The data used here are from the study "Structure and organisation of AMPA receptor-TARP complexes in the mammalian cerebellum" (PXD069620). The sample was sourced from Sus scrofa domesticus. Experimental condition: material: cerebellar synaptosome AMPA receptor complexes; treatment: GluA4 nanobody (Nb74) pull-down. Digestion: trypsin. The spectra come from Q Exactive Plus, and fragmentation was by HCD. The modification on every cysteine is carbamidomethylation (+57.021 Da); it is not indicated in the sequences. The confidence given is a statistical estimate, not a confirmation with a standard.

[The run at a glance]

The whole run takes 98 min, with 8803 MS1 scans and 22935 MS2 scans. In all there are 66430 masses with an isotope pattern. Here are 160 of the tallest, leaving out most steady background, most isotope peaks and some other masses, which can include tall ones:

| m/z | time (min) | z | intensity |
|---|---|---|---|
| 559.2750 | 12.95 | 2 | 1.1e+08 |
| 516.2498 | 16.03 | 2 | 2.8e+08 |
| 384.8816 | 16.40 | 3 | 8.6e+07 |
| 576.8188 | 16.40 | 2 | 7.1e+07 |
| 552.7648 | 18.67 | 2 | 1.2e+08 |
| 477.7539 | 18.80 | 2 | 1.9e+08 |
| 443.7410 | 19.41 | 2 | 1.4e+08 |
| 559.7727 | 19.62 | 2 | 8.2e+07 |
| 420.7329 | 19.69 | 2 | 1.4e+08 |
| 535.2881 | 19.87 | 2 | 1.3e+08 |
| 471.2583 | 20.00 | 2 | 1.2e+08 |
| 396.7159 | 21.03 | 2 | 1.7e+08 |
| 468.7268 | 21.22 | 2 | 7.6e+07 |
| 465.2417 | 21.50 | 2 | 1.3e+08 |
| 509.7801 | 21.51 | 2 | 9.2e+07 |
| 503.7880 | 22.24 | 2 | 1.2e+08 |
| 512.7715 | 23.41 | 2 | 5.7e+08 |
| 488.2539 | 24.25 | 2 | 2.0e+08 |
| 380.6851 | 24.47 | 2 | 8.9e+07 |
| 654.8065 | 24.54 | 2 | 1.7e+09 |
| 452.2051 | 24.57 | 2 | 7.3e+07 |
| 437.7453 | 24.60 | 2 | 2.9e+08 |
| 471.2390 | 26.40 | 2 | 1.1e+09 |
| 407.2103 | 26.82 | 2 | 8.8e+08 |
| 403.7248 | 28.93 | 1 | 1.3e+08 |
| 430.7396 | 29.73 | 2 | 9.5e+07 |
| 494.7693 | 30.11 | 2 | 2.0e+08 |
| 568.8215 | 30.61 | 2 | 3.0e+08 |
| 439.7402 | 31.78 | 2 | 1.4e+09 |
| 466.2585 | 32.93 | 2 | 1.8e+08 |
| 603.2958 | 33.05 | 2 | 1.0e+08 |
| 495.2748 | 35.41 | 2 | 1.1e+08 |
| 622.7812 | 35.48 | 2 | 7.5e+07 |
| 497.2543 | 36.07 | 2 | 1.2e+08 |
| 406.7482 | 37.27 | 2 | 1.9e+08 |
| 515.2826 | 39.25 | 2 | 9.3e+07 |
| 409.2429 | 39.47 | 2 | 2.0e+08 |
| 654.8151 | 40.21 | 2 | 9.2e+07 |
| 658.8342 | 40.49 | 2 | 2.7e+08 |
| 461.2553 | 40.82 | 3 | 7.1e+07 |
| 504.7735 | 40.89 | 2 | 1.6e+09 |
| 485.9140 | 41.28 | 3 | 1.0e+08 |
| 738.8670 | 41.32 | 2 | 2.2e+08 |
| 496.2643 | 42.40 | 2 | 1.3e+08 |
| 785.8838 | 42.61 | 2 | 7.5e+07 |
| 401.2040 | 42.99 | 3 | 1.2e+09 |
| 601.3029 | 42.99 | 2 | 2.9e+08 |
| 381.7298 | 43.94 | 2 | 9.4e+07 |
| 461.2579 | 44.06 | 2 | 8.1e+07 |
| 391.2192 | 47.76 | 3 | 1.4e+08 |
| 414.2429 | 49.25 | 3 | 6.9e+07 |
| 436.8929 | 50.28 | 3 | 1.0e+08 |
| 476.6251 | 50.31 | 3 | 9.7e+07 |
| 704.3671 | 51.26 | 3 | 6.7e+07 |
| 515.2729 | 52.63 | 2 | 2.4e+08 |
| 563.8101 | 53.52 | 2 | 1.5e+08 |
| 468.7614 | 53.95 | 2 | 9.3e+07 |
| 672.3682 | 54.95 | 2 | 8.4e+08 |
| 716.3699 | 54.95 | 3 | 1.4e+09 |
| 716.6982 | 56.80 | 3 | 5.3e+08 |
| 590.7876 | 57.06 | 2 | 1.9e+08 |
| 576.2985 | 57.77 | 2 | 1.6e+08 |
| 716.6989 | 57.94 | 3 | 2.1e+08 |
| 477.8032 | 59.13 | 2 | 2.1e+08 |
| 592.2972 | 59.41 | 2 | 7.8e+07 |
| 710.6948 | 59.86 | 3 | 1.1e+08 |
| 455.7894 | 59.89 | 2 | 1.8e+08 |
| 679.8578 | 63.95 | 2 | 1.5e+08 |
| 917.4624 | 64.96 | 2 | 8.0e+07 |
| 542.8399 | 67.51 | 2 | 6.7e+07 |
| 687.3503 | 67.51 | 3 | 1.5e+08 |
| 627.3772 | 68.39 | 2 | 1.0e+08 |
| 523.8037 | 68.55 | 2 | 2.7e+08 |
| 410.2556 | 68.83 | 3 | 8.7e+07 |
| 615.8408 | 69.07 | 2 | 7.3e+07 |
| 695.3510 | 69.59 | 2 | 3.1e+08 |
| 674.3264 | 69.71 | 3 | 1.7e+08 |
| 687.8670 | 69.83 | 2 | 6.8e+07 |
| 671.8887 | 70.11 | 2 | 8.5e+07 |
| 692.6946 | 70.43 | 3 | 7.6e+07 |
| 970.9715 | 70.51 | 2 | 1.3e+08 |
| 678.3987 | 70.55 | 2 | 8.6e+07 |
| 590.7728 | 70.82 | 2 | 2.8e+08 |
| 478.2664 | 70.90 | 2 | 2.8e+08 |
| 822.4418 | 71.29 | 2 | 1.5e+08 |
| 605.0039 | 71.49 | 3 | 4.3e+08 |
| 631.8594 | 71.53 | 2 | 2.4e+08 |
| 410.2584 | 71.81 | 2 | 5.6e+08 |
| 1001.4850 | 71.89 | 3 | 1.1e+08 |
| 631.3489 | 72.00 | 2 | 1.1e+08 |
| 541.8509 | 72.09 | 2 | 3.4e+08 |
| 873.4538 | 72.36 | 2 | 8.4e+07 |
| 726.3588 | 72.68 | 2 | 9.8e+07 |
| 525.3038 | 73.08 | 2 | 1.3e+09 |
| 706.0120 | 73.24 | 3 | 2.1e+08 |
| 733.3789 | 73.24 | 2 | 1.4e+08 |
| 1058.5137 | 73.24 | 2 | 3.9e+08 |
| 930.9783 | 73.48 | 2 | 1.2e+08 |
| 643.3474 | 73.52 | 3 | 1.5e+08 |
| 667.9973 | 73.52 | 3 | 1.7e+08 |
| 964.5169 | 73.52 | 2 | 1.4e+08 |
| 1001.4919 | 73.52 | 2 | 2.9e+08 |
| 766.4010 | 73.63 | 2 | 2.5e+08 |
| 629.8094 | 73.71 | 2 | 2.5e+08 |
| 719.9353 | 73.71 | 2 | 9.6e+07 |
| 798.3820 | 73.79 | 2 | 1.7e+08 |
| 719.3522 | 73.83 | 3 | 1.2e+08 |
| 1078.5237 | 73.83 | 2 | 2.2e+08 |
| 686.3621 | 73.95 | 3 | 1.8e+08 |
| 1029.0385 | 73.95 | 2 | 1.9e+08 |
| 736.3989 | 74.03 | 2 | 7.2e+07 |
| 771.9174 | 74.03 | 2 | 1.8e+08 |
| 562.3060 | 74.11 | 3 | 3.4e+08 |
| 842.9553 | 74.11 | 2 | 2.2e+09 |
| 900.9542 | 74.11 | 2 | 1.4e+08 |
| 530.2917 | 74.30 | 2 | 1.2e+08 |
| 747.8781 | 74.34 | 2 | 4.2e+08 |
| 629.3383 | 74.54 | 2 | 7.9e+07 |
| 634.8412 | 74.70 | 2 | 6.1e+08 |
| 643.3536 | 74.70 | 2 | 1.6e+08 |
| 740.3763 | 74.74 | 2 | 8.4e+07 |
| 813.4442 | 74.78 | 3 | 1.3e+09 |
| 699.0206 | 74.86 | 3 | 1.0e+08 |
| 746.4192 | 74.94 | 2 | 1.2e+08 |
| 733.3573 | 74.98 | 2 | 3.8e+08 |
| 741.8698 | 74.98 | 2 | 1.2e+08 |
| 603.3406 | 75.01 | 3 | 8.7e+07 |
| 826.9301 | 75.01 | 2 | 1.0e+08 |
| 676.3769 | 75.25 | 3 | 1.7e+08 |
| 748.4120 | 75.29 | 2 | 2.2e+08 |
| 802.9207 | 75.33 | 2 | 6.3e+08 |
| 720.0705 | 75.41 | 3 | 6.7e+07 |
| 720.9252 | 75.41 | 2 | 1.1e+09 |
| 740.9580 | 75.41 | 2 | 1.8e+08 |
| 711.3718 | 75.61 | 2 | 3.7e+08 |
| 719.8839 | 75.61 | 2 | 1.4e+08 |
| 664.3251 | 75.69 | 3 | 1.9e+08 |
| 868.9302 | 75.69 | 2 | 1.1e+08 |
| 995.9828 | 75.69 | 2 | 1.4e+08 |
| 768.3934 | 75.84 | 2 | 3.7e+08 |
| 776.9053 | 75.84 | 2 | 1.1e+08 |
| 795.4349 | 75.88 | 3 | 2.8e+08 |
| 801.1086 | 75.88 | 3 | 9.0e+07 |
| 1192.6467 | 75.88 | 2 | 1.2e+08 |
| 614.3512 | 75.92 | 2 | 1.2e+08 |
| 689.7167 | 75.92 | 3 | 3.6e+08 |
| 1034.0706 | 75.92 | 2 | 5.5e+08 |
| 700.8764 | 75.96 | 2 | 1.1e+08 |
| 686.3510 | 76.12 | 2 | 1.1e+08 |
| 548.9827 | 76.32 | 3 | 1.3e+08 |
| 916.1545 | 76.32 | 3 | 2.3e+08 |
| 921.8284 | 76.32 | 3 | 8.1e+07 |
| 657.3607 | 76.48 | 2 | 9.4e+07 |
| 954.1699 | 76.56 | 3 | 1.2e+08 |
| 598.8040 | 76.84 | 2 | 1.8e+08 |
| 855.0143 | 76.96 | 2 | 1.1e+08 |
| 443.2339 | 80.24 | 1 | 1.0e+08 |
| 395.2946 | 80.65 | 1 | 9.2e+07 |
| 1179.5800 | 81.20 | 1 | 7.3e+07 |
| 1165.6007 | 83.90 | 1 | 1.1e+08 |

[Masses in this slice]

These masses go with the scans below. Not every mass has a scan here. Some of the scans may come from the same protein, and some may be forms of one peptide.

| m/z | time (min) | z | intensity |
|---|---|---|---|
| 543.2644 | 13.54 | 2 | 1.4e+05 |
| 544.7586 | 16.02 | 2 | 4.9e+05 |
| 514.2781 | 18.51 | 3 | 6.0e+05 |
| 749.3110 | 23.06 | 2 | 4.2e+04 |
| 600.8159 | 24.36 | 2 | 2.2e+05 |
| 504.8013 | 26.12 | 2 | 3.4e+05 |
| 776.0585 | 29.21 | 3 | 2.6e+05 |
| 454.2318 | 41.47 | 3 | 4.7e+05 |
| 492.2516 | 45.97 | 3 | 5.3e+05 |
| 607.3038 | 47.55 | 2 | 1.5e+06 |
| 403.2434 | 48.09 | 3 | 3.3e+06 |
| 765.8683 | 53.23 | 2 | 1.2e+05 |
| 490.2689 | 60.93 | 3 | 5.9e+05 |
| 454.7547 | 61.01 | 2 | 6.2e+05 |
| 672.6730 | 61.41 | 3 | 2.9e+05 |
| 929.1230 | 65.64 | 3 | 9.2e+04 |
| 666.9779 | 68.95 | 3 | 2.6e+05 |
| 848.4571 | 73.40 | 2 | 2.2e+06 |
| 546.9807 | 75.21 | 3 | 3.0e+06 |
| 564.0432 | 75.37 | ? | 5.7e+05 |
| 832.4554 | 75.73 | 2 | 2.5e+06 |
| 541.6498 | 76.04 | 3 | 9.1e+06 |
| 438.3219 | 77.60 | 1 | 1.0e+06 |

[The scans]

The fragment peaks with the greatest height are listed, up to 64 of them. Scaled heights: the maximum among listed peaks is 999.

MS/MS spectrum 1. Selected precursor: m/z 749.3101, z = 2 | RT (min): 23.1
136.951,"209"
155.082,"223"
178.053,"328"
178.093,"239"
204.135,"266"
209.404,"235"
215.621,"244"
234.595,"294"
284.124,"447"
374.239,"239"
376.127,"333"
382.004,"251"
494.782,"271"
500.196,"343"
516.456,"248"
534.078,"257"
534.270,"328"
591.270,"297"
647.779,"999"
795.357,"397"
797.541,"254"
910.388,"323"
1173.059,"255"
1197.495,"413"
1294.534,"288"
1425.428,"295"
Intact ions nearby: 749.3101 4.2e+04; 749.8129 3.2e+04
Annotation: y2 = 204.135; y6 = 591.270; y8 = 795.357; y9 = 910.388; y12 = 1197.495; y13 = 1294.534; y13++ = 647.779; internal PGE = 284.124; internal PGETD = 500.196
Top hit: DSPGETDGFGNSEGK selected as M+1 0.90

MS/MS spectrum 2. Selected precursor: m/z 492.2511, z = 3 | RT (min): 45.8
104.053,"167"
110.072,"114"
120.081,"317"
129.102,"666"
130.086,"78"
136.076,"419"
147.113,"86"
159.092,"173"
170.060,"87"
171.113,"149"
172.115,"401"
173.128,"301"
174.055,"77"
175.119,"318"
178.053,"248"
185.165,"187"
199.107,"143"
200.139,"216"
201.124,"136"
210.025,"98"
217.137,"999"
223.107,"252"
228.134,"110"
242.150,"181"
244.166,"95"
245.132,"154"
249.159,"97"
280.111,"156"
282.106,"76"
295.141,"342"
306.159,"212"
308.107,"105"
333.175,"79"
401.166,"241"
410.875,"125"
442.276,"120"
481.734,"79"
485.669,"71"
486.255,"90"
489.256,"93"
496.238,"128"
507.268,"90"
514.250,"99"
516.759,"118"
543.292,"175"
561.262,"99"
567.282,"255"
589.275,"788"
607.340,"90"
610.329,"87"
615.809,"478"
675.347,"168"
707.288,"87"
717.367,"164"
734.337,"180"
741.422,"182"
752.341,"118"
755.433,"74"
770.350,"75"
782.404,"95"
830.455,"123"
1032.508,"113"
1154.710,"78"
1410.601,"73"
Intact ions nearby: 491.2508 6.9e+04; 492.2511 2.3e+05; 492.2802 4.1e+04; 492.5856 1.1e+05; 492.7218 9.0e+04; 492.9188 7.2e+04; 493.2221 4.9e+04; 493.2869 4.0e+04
Annotation: y1 = 175.119; y2 = 306.159; y5 = 589.275; y5++ = 295.141; y6 = 717.367; y7 = 830.455; y9 = 1032.508; y9++ = 516.759; y10++ = 567.282; y11++ = 615.809; y11+++ = 410.875; b2 = 245.132; a2 = 217.137; internal PTSD = 401.166; internal PTSDL = 514.250; imm(M) = 104.053
Top hit: MIPTSDLKPGEMR 0.99

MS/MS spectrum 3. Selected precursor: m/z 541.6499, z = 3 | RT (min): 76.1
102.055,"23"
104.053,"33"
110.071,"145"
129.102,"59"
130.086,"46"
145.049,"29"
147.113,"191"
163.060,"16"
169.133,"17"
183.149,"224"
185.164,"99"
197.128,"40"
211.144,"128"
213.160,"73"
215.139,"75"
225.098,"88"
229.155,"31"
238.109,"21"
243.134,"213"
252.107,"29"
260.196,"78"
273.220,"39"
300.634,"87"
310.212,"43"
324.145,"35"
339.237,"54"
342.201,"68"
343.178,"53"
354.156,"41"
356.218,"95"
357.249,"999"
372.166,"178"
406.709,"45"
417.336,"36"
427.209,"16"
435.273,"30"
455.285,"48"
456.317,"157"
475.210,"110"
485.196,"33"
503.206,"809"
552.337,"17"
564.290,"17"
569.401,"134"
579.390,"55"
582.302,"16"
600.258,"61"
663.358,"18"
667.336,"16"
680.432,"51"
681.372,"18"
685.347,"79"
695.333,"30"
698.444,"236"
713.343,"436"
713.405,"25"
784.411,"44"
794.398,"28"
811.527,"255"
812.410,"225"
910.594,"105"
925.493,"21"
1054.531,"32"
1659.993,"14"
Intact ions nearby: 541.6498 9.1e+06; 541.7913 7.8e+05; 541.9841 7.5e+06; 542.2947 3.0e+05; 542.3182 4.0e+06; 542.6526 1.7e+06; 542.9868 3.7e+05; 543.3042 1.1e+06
Annotation: y1 = 147.113; y2 = 260.196; y3 = 357.249; y4 = 456.317; y5 = 569.401; y6 = 698.444; y7 = 811.527; y8 = 910.594; b2 = 225.098; b3 = 372.166; b4 = 503.206; b4++ = 252.107; b5 = 600.258; b5++ = 300.634; b6 = 713.343; b7 = 812.410; b7++ = 406.709; b8 = 925.493; b9 = 1054.531; y1-H2O = 129.102; y1-NH3 = 130.086; y3-H2O = 339.237; y6-H2O = 680.432; b3-H2O = 354.156; b4-H2O = 485.196; b6-H2O = 695.333; b7-H2O = 794.398; a4 = 475.210; a6 = 685.347; a7 = 784.411; internal VP-CO = 169.133; internal PI-CO = 183.149; internal IV-CO = 185.164; internal VP = 197.128; internal PI = 211.144; internal IV = 213.160; internal LE-CO = 215.139; internal LE = 243.134; internal PIV = 310.212; internal VLE = 342.201; internal LEL = 356.218; internal IVLE = 455.285; internal PIVLE = 552.337; imm(E) = 102.055; imm(M) = 104.053; imm(H) = 110.071
Top hit: HSFMPIVLELVPLK 0.99

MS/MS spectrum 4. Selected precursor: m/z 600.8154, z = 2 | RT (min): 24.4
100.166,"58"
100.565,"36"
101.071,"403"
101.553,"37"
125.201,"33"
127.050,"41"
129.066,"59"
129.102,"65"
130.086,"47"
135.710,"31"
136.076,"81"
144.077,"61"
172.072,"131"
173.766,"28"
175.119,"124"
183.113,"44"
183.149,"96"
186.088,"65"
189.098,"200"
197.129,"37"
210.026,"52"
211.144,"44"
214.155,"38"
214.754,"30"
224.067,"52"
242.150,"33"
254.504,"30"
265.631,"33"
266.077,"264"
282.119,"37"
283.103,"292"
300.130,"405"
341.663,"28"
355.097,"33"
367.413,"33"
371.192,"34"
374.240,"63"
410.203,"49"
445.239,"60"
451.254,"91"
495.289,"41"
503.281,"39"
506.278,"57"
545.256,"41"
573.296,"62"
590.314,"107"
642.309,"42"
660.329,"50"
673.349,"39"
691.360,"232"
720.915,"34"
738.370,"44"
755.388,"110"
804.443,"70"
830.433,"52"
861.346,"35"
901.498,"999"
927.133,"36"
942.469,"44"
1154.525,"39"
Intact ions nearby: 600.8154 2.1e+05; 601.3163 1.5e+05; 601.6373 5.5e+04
Annotation: y3 = 374.240; y4 = 503.281; y5 = 590.314; y6 = 691.360; y7 = 804.443; y8 = 901.498; y8++ = 451.254; b2 = 172.072; b3 = 300.130; y1-H2O = 129.102; y1-NH3 = 130.086; y6-H2O = 673.349; y9-H2O++ = 506.278; b3-H2O = 282.119; b3-NH3 = 283.103; a2 = 144.077; internal PI-CO = 183.149; internal GQ = 186.088; internal PI = 211.144; internal PITSEN = 642.309; imm(Q) = 101.071
Top hit: NGQPITSENIK 0.99

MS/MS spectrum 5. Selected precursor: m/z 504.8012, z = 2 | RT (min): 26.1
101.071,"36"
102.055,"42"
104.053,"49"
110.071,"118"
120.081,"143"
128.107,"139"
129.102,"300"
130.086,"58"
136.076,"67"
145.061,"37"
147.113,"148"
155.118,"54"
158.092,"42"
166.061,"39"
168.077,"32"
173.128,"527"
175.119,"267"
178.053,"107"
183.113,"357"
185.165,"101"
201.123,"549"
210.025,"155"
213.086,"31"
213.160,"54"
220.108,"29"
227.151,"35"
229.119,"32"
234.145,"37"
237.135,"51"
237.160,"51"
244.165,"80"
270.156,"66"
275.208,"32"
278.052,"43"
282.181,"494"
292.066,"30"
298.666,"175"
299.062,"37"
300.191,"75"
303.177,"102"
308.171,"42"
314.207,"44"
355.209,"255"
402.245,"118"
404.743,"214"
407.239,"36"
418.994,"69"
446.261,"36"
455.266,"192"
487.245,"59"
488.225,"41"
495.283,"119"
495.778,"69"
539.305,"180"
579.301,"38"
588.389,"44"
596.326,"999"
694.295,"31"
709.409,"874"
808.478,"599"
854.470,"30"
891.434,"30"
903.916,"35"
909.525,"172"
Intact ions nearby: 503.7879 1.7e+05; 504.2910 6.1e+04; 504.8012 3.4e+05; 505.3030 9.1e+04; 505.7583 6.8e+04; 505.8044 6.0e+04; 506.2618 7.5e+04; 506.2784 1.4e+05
Annotation: y1 = 175.119; y2 = 303.177; y3 = 402.245; y4 = 539.305; y4++ = 270.156; y5 = 596.326; y5++ = 298.666; y6 = 709.409; y6++ = 355.209; y7 = 808.478; y7++ = 404.743; y8 = 909.525; y8++ = 455.266; b2 = 201.123; b3 = 300.191; y1-NH3 = 158.092; y5-NH3 = 579.301; y8-H2O++ = 446.261; b2-H2O = 183.113; b3-H2O = 282.181; a2 = 173.128; internal VL-CO = 185.165; internal VL = 213.160; internal HV = 237.135; internal LGH = 308.171; internal TVL = 314.207; internal VLGH = 407.239; imm(Q) = 101.071; imm(H) = 110.071
Top hit: VTVLGHVQR 0.99

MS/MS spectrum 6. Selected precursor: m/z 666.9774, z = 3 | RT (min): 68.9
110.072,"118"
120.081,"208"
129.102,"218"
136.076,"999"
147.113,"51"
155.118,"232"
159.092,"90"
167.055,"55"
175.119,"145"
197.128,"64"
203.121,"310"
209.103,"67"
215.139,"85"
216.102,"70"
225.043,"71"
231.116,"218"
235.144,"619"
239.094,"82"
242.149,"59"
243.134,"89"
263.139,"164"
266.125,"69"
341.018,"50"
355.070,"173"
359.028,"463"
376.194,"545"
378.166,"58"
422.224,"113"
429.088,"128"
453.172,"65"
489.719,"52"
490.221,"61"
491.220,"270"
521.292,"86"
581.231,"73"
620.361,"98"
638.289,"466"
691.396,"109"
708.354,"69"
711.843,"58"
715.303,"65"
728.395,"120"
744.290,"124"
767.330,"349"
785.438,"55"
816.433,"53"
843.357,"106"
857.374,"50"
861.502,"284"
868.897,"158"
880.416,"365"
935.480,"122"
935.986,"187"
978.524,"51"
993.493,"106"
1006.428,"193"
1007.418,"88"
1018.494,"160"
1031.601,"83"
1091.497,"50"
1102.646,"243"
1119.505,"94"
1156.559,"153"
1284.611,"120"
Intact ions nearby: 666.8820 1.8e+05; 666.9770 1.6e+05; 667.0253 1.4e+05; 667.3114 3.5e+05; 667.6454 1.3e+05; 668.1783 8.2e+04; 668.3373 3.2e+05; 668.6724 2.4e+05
Annotation: y1 = 175.119; y4 = 376.194; y5 = 491.220; y6 = 638.289; y7 = 767.330; y8 = 880.416; y9 = 993.493; y10 = 1156.559; y11 = 1284.611; y15++ = 868.897; b2 = 263.139; b3 = 378.166; b6 = 715.303; b7 = 843.357; b8 = 1006.428; b9 = 1119.505; a2 = 235.144; internal AH = 209.103; internal LE-CO = 215.139; internal LE = 243.134; internal HQ = 266.125; internal DEAH = 453.172; imm(H) = 110.072; imm(F) = 120.081; imm(Y) = 136.076
Top hit: YVDEAHQYILEFDGGSR 0.99

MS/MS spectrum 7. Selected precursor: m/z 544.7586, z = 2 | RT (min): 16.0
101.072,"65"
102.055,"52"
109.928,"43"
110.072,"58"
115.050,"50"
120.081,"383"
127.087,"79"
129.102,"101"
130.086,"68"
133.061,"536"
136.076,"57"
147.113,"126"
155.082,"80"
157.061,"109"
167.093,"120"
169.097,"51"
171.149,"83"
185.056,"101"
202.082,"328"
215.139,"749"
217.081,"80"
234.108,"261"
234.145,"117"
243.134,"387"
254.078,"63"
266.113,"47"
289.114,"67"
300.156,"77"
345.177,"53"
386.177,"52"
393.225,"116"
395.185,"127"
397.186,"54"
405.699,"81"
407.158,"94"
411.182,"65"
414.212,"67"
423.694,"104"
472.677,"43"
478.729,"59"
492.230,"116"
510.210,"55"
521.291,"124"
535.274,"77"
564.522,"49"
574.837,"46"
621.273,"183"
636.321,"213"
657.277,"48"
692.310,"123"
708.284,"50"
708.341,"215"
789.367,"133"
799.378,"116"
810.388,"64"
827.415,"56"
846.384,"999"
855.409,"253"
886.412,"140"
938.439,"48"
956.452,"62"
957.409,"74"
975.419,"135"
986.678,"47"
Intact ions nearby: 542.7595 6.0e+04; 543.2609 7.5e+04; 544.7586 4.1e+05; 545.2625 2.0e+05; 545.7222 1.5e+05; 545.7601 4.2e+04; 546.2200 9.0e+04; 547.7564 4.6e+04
Annotation: y1 = 147.113; y2 = 234.145; y4 = 492.230; y5 = 621.273; y6 = 692.310; y7 = 789.367; y7++ = 395.185; y8 = 846.384; y8++ = 423.694; y9 = 975.419; b2 = 243.134; b3 = 300.156; y1-H2O = 129.102; y1-NH3 = 130.086; y3-H2O = 345.177; y7-H2O++ = 386.177; y9-H2O = 957.409; a2 = 215.139; internal GP-CO = 127.087; internal GP = 155.082; internal PA = 169.097; internal ES = 217.081; imm(E) = 102.055
Top hit: LEGPAEEESK 0.99

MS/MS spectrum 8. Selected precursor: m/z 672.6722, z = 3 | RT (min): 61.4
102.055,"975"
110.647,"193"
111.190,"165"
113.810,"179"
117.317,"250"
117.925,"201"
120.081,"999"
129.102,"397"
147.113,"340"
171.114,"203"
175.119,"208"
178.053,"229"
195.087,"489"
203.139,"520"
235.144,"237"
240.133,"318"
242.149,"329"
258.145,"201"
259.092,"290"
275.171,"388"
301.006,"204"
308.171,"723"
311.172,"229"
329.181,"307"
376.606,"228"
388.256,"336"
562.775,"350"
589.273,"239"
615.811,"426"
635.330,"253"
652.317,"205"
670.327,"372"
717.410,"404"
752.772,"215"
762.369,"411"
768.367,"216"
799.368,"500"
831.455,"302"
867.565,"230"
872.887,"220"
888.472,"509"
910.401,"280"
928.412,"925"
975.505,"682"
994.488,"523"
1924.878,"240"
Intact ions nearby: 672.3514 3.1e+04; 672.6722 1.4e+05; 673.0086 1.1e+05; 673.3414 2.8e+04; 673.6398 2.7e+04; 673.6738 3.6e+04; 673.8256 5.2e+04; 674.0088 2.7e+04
Annotation: y1 = 147.113; y2 = 275.171; y3 = 388.256; y6 = 717.410; y7 = 831.455; y8 = 888.472; y9 = 975.505; b2 = 195.087; b3 = 308.171; b6 = 670.327; b7 = 799.368; b8 = 928.412; y1-H2O = 129.102; y2-NH3 = 258.145; b6-H2O = 652.317; b8-H2O = 910.401; internal IQ = 242.149; internal EE = 259.092; imm(E) = 102.055; imm(F) = 120.081
Top hit: GHLFSQEELSGNSELIQK 0.99

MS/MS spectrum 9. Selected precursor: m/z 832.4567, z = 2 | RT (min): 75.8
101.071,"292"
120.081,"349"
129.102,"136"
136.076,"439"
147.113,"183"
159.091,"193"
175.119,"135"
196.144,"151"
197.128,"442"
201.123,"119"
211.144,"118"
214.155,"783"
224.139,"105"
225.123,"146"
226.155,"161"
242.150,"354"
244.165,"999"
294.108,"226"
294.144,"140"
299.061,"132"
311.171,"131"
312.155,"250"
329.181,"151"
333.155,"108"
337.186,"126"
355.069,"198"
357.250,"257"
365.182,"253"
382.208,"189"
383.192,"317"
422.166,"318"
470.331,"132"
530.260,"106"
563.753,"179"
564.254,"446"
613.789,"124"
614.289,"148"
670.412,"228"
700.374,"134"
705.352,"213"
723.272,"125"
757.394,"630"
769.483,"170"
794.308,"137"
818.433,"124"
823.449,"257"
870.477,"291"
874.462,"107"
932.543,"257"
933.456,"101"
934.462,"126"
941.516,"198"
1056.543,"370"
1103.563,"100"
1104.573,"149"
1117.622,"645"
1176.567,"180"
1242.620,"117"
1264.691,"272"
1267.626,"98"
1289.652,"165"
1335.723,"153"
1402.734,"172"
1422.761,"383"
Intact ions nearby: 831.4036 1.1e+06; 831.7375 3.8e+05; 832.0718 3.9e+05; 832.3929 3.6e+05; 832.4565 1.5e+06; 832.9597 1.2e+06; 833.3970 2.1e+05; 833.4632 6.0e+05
Annotation: y1 = 147.113; y2 = 244.165; y3 = 357.250; y4 = 470.331; y6 = 670.412; y7 = 769.483; y8 = 932.543; y10 = 1117.622; y11 = 1264.691; y12 = 1335.723; y13 = 1422.761; b2 = 242.150; b3 = 329.181; y1-H2O = 129.102; y2-H2O = 226.155; b2-H2O = 224.139; b2-NH3 = 225.123; b3-H2O = 311.171; b3-NH3 = 312.155; b4-H2O = 382.208; b4-NH3 = 383.192; b5-NH3 = 530.260; b11-H2O = 1176.567; b12-H2O = 1289.652; b13-H2O = 1402.734; a1 = 101.071; a2 = 214.155; precursor-H2O++ = 823.449; internal LS = 201.123; internal LP = 211.144; internal FGQ = 333.155; imm(F) = 120.081; imm(Y) = 136.076
Top hit: QLSAFGQYVAEILPK 0.99

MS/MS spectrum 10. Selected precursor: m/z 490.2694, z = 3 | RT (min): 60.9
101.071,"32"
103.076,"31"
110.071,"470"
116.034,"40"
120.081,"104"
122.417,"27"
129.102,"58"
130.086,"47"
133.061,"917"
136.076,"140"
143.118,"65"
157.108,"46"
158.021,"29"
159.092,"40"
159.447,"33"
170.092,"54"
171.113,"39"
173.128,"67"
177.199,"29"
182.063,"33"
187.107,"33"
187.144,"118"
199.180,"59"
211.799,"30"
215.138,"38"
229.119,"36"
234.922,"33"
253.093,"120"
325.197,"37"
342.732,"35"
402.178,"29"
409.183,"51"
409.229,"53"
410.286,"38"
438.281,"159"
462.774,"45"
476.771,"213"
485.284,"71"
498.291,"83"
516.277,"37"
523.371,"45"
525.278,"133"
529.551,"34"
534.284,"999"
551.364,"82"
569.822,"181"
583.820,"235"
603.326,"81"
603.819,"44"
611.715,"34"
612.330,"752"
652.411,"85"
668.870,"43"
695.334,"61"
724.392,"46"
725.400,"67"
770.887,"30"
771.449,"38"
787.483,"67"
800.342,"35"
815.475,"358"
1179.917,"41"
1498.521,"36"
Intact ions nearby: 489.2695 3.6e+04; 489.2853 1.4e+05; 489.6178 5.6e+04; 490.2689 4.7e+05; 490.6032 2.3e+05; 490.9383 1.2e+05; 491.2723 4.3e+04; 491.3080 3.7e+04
Annotation: y1 = 133.061; b3 = 325.197; b4 = 438.281; b5 = 551.364; b6 = 652.411; b7 = 815.475; b8++ = 476.771; b9++ = 534.284; b10++ = 583.820; b11++ = 612.330; b12++ = 668.870; y1-NH3 = 116.034; y2-NH3 = 229.119; b9-H2O++ = 525.278; b11-H2O++ = 603.326; b11-NH3++ = 603.819; a4 = 410.286; a5 = 523.371; a7 = 787.483; internal GL-CO = 143.118; internal GL = 171.113; internal LT-CO = 187.144; internal LT = 215.138; internal HD = 253.093; internal TYH = 402.178; internal HDVG = 409.183; imm(H) = 110.071; imm(Y) = 136.076
Top hit: RPAILTYHDVGLN 0.99

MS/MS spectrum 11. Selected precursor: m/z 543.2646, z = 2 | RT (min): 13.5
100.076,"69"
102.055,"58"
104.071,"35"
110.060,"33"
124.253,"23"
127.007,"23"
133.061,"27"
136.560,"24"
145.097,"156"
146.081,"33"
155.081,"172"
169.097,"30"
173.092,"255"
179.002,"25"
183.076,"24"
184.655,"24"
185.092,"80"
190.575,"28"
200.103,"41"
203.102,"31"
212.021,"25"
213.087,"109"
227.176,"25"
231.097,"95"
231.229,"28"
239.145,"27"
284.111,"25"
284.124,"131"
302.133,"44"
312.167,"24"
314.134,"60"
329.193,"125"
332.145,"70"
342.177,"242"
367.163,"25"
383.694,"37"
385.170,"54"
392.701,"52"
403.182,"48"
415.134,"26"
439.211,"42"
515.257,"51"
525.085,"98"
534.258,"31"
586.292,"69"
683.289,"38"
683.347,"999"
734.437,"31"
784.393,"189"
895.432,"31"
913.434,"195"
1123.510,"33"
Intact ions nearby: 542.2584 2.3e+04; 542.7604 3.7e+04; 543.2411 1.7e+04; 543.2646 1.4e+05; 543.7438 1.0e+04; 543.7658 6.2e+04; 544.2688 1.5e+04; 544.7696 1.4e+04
Annotation: y3 = 329.193; y5 = 515.257; y6 = 586.292; y7 = 683.347; y7++ = 342.177; y8 = 784.393; y8++ = 392.701; y9 = 913.434; b2 = 173.092; b3 = 302.133; b4 = 403.182; y3-NH3 = 312.167; y8-H2O++ = 383.694; y9-H2O = 895.432; b2-H2O = 155.081; b3-H2O = 284.124; b4-H2O = 385.170; a2 = 145.097; precursor-H2O++ = 534.258; internal PA = 169.097; internal TE-CO = 203.102; internal TE-H2O = 213.087; internal TE = 231.097; internal TET-H2O = 314.134; internal TET = 332.145; imm(E) = 102.055
Top hit: ATETPAGEGPR 0.99

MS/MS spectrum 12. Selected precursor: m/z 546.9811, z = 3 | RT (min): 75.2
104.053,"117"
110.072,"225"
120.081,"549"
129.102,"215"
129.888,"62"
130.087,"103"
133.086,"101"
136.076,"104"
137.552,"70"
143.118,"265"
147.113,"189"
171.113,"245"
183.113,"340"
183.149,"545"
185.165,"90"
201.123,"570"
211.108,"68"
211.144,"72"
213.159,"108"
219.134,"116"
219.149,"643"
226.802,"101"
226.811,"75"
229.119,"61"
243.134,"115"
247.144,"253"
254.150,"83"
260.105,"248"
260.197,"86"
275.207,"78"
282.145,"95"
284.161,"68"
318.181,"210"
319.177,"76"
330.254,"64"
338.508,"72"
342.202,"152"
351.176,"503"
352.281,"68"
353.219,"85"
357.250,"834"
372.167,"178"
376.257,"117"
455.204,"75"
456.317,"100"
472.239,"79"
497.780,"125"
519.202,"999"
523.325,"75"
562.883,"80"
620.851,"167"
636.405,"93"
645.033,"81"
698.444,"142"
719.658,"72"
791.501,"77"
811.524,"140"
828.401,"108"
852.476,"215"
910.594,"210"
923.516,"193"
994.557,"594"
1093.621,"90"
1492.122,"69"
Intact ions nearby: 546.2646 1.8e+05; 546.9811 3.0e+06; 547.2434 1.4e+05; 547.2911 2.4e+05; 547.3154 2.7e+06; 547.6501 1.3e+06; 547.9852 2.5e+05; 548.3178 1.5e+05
Against scan 3, this peptide measures about 15.99 Da heavier. The peaks in common include that scan's b3, y1, y2, y3, y4, y6, y7 and y8. Shifted by that mass, divided by the ion's charge: scan 3's b4 to 519.202, b4++ to 260.105, b7 to 828.401.
Annotation: y1 = 147.113; y2 = 260.197; y3 = 357.250; y4 = 456.317; y6 = 698.444; y7 = 811.524; y8 = 910.594; b3 = 372.167; b4 = 519.202; b4++ = 260.105; b7 = 828.401; y1-H2O = 129.102; y1-NH3 = 130.087; b4-CH4SO = 455.204; internal VLE = 342.202; imm(M) = 104.053; imm(H) = 110.072; imm(F) = 120.081
Top hit: HSFM[+15.9949]PIVLELVPLK 0.99

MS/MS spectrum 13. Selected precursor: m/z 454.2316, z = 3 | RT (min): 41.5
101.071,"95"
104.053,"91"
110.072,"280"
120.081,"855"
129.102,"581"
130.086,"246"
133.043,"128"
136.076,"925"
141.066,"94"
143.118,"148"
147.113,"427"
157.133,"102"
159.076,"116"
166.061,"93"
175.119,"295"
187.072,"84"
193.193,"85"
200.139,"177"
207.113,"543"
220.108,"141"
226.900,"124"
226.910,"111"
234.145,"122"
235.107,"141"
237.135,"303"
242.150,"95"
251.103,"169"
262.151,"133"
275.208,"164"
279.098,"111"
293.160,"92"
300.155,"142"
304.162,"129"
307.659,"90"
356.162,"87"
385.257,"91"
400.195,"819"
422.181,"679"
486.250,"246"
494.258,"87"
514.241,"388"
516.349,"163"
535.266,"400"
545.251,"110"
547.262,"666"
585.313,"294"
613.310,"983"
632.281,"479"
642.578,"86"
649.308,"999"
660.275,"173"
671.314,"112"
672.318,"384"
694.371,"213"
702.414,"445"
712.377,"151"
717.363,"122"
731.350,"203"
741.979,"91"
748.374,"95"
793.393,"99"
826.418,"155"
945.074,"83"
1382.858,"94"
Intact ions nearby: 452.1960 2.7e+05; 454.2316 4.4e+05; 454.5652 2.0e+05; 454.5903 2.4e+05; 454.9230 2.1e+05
Annotation: y1 = 175.119; y2 = 262.151; y3 = 422.181; y4 = 535.266; y5 = 649.308; y6 = 748.374; b2 = 237.135; b3 = 400.195; b5 = 514.241; b6 = 613.310; b7 = 712.377; b8 = 826.418; y5-NH3 = 632.281; y6-NH3 = 731.350; b4-H2O++ = 220.108; b7-H2O = 694.371; a6 = 585.313; imm(H) = 110.072; imm(C(cam)) = 133.043; imm(Y) = 136.076
Top hit: VHYGGVVNLCSR 0.99

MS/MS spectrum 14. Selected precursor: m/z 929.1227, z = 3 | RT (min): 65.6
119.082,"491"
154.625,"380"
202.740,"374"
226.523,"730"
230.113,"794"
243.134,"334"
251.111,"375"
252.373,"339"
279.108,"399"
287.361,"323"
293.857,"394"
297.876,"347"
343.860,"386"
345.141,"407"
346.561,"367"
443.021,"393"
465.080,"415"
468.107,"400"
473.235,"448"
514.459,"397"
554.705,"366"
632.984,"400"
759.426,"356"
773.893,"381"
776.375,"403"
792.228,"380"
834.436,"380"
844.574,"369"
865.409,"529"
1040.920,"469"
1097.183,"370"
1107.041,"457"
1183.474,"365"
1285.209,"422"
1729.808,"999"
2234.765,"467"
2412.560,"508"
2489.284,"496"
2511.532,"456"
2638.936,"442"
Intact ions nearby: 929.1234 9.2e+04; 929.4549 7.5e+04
Annotation: y6 = 776.375; y15 = 1729.808; y15++ = 865.409; y19++ = 1107.041; b2 = 230.113; b3 = 345.141
Top hit: TQDGVALEIQPLNSQEGIDNEEKEK selected as M+1 0.60

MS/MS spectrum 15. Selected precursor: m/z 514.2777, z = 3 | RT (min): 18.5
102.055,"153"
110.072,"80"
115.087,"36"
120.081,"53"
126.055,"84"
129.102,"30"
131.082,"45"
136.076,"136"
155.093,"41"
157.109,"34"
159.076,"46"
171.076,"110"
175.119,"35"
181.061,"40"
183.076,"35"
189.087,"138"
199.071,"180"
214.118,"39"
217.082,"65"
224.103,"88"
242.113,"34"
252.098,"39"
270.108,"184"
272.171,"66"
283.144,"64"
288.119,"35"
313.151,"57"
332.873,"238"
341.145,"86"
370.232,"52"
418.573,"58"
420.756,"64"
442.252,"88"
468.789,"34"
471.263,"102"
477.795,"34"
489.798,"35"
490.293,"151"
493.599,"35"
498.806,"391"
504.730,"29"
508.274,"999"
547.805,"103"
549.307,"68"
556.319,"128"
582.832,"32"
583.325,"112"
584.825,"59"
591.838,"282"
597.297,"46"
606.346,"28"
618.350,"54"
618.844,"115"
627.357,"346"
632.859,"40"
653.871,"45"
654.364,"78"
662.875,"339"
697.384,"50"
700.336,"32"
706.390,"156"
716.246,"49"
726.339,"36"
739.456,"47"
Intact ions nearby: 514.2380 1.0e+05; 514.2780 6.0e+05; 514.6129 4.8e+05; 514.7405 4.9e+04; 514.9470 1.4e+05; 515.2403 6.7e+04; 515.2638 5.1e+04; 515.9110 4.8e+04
Annotation: y1 = 175.119; y2 = 272.171; y6 = 739.456; y6++ = 370.232; y8++ = 498.806; y9++ = 556.319; y10++ = 591.838; y11++ = 627.357; y11+++ = 418.573; y12++ = 662.875; y12+++ = 442.252; y13++ = 706.390; y13+++ = 471.263; b2 = 217.082; b3 = 288.119; y1-H2O = 157.109; y8-H2O++ = 489.798; y8-NH3++ = 490.293; y9-NH3++ = 547.805; y10-H2O++ = 582.832; y10-NH3++ = 583.325; y11-H2O++ = 618.350; y11-NH3++ = 618.844; y12-H2O++ = 653.871; y12-NH3++ = 654.364; y13-H2O++ = 697.384; b2-H2O = 199.071; b3-H2O = 270.108; b4-H2O = 341.145; a1 = 102.055; a2 = 189.087; precursor-H2O+++ = 508.274; internal SA-CO = 131.082; internal SA = 159.076; internal AAA = 214.118
Top hit: ESAAADTRPTIRPR 0.99

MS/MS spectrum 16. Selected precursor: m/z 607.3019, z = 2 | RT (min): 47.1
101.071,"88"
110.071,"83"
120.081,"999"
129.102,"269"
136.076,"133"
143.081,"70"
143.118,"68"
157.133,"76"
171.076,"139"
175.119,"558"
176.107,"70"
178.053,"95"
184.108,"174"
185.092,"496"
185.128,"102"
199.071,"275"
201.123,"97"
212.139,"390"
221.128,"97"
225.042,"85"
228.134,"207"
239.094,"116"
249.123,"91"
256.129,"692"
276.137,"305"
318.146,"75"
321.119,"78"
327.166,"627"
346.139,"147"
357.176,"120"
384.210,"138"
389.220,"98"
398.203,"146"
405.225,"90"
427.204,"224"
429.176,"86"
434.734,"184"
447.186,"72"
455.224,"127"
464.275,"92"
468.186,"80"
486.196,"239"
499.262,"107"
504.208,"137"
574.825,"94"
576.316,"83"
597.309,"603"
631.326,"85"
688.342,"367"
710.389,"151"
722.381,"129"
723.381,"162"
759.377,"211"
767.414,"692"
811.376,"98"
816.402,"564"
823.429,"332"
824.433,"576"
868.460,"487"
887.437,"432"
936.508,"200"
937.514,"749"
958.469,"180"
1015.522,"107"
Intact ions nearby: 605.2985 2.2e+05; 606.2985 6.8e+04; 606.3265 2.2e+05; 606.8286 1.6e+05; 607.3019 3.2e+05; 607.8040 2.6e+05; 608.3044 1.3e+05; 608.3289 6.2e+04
Annotation: y1 = 175.119; y3 = 405.225; y5 = 631.326; y6 = 688.342; y7 = 759.377; y8 = 816.402; y9 = 887.437; y10 = 958.469; b2 = 185.092; b3 = 256.129; b4 = 327.166; b5 = 398.203; b6 = 455.224; a3 = 228.134
Top hit: [+42.0106]-AAAAAGAGPEMVR 0.99
Further peaks fit a co-eluting peptide: M[+15.9949]KLTFSEAIR [z=2] - b2 = 276.137; b3 = 389.220; y6 = 722.381; y7 = 823.429; y8 = 936.508

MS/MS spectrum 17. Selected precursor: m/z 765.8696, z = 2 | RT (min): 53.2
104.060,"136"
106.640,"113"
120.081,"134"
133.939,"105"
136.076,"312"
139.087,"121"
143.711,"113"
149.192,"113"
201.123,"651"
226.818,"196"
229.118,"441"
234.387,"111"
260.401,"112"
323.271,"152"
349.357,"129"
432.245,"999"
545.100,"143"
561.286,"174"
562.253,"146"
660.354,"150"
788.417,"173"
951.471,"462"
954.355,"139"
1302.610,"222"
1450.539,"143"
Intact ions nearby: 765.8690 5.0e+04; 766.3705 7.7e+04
Annotation: y4 = 432.245; y5 = 561.286; y6 = 660.354; y7 = 788.417; y8 = 951.471; y11 = 1302.610; b2 = 229.118; b5-H2O = 562.253; a2 = 201.123; imm(Y) = 136.076
Top hit: DLSTYYQVEPSTK 0.99

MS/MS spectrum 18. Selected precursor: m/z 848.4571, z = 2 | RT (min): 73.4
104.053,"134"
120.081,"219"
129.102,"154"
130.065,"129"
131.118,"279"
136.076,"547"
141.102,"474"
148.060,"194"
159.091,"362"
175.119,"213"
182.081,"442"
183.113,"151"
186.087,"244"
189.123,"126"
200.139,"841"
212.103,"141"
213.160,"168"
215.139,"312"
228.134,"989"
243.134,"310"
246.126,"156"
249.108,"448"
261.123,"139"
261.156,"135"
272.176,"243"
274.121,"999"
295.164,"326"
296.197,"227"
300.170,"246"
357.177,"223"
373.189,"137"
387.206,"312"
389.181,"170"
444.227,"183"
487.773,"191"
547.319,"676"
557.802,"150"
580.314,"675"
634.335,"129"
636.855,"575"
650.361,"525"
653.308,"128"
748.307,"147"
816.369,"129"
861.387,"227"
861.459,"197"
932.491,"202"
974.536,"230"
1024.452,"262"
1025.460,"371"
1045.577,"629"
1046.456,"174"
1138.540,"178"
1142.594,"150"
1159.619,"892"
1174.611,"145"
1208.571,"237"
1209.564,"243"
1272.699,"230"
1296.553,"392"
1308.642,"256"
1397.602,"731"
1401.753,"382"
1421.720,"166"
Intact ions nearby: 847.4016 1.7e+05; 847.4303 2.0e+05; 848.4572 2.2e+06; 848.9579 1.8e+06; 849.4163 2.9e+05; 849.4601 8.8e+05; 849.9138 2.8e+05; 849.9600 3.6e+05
Annotation: y1 = 182.081; y2 = 295.164; b2 = 228.134; b6 = 650.361; b8 = 861.459; b9 = 974.536; b9++ = 487.773; b10 = 1045.577; b11 = 1159.619; b11++ = 580.314; b12 = 1272.699; b12++ = 636.855; b13 = 1401.753; b11-NH3 = 1142.594; a2 = 200.139; internal AN = 186.087; internal PN = 212.103; internal IT = 215.139; internal IE = 243.134; internal NIE = 357.177; imm(Y) = 136.076
Top hit: NIITHAPNLANIELY 0.99

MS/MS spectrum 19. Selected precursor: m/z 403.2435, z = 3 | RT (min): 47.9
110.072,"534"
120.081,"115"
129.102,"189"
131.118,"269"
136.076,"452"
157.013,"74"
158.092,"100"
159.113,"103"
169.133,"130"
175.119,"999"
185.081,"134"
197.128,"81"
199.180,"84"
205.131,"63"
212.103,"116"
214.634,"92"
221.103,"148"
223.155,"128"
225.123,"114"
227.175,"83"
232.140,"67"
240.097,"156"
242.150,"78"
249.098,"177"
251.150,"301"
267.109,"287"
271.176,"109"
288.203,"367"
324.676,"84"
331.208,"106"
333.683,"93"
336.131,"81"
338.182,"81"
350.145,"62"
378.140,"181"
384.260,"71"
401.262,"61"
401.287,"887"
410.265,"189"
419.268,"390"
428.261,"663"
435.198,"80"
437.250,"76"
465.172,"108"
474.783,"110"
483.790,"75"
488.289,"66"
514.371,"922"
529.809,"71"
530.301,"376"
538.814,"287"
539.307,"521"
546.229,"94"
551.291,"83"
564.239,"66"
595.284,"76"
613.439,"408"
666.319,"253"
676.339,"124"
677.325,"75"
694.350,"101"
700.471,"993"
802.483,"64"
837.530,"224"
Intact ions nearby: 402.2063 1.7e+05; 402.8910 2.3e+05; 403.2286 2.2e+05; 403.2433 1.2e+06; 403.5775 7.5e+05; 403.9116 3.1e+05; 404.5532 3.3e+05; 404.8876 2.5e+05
Annotation: y1 = 175.119; y2 = 288.203; y3 = 401.287; y4 = 514.371; y5 = 613.439; y6 = 700.471; y7++ = 401.262; b5 = 595.284; b6 = 694.350; y1-NH3 = 158.092; y2-NH3 = 271.176; y3-NH3 = 384.260; b6-H2O = 676.339; b6-NH3 = 677.325; internal LI-CO = 199.180; internal LI = 227.175; imm(Y) = 136.076
Top hit: RYSTSVLIIR 0.60 or RYSTSLVIIR 0.15
The peaks leave doubt about the order of one residue pair.

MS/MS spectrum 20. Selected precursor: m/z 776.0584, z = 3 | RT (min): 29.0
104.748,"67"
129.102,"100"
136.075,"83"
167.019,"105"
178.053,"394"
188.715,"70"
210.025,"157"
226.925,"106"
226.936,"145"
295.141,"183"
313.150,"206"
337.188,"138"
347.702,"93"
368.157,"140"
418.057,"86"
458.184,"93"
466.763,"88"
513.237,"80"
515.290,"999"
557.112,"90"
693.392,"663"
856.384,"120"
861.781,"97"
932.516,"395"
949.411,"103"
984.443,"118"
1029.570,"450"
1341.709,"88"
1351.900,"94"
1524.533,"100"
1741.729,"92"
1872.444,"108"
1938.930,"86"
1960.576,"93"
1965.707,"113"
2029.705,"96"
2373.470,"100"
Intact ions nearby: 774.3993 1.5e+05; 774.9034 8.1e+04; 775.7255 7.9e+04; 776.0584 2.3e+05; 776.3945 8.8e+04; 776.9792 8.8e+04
Annotation: y7 = 693.392; y10 = 932.516; y10++ = 466.763; y11 = 1029.570; y11++ = 515.290; y15 = 1341.709; b8 = 856.384; b9 = 984.443; y1-H2O = 129.102; internal PGAS = 313.150; internal PPAA = 337.188; internal QQQQ = 513.237
Top hit: GGTQQQQQQPGASPPAAPPAPSPK selected as M+1 0.60

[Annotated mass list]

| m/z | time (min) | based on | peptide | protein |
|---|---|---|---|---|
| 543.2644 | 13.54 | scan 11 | ATETPAGEGPR | PH domain-containing protein (A0A8D1IBP1) |
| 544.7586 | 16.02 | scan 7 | LEGPAEEESK | Ryanodine receptor 2 (A0A4X1UPM2) |
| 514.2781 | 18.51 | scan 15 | ESAAADTRPTIRPR | NADH dehydrogenase [ubiquinone] iron-sulfur protein 3, mitochondrial (A0A8D0PQH6) |
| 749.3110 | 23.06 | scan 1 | DSPGETDGFGNSEGK selected as M+1 | GLS |
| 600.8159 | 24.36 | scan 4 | NGQPITSENIK | a variant or close relative of PFKM |
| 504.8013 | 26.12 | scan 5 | VTVLGHVQR | PFKM |
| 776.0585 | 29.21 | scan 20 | GGTQQQQQQPGASPPAAPPAPSPK selected as M+1 (uncertain) | GLS, if the peptide is right |
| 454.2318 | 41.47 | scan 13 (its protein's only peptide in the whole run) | VHYGGVVNLCSR | Calcium-transporting ATPase (A0A480PJI0) (rests on one peptide) |
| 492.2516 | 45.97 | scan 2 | MIPTSDLKPGEMR | MT-CO2 |
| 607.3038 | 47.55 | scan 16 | [+42.0106]-AAAAAGAGPEMVR | Mitogen-activated protein kinase (A0A4X1V284) |
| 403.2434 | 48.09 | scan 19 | RYSTSVLIIR (uncertain) | - |
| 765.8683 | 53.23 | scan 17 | DLSTYYQVEPSTK | Ryanodine receptor 2 (A0A4X1UPM2) |
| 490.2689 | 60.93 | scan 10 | RPAILTYHDVGLN | NDRG2 |
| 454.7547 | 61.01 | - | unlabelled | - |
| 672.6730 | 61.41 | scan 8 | GHLFSQEELSGNSELIQK | NDRG2 |
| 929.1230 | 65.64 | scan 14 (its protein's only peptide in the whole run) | TQDGVALEIQPLNSQEGIDNEEKEK selected as M+1 (uncertain) | Calcium-transporting ATPase (A0A480PJI0), if the peptide is right (rests on one peptide) |
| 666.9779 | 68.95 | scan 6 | YVDEAHQYILEFDGGSR | Ryanodine receptor 2 (A0A4X1UPM2) |
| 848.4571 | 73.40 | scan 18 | NIITHAPNLANIELY | NDRG2 |
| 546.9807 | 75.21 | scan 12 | HSFM[+15.9949]PIVLELVPLK | MT-CO2 |
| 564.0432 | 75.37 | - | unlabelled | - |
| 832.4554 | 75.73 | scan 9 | QLSAFGQYVAEILPK | NADH dehydrogenase [ubiquinone] iron-sulfur protein 3, mitochondrial (A0A8D0PQH6) |
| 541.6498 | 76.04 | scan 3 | HSFMPIVLELVPLK | MT-CO2 |
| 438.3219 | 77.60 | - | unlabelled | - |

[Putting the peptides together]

- Scans 2, 3 and 12: 2 peptides of Cytochrome c oxidase subunit 2 (MT-CO2, P50667). These scans cover residues 122-134 and 204-217 of its 228 residues.
- Scans 4 and 5: 2 peptides of ATP-dependent 6-phosphofructokinase, muscle type (PFKM, Q2HYU2) or of its close relatives.
- Scans 6, 7 and 17: 3 peptides of Ryanodine receptor 2 (A0A4X1UPM2). These scans cover residues 1526-1538, 1876-1885 and 2933-2949 of its 4967 residues.
- Scans 8, 10 and 18: 3 peptides of Protein NDRG2 (NDRG2, A0A4X1UXH8). These scans cover residues 62-74, 199-216 and 219-233 of its 371 residues.
- Scans 9 and 15: 2 peptides of NADH dehydrogenase [ubiquinone] iron-sulfur protein 3, mitochondrial (A0A8D0PQH6). These scans cover residues 44-57 and 64-78 of its 271 residues.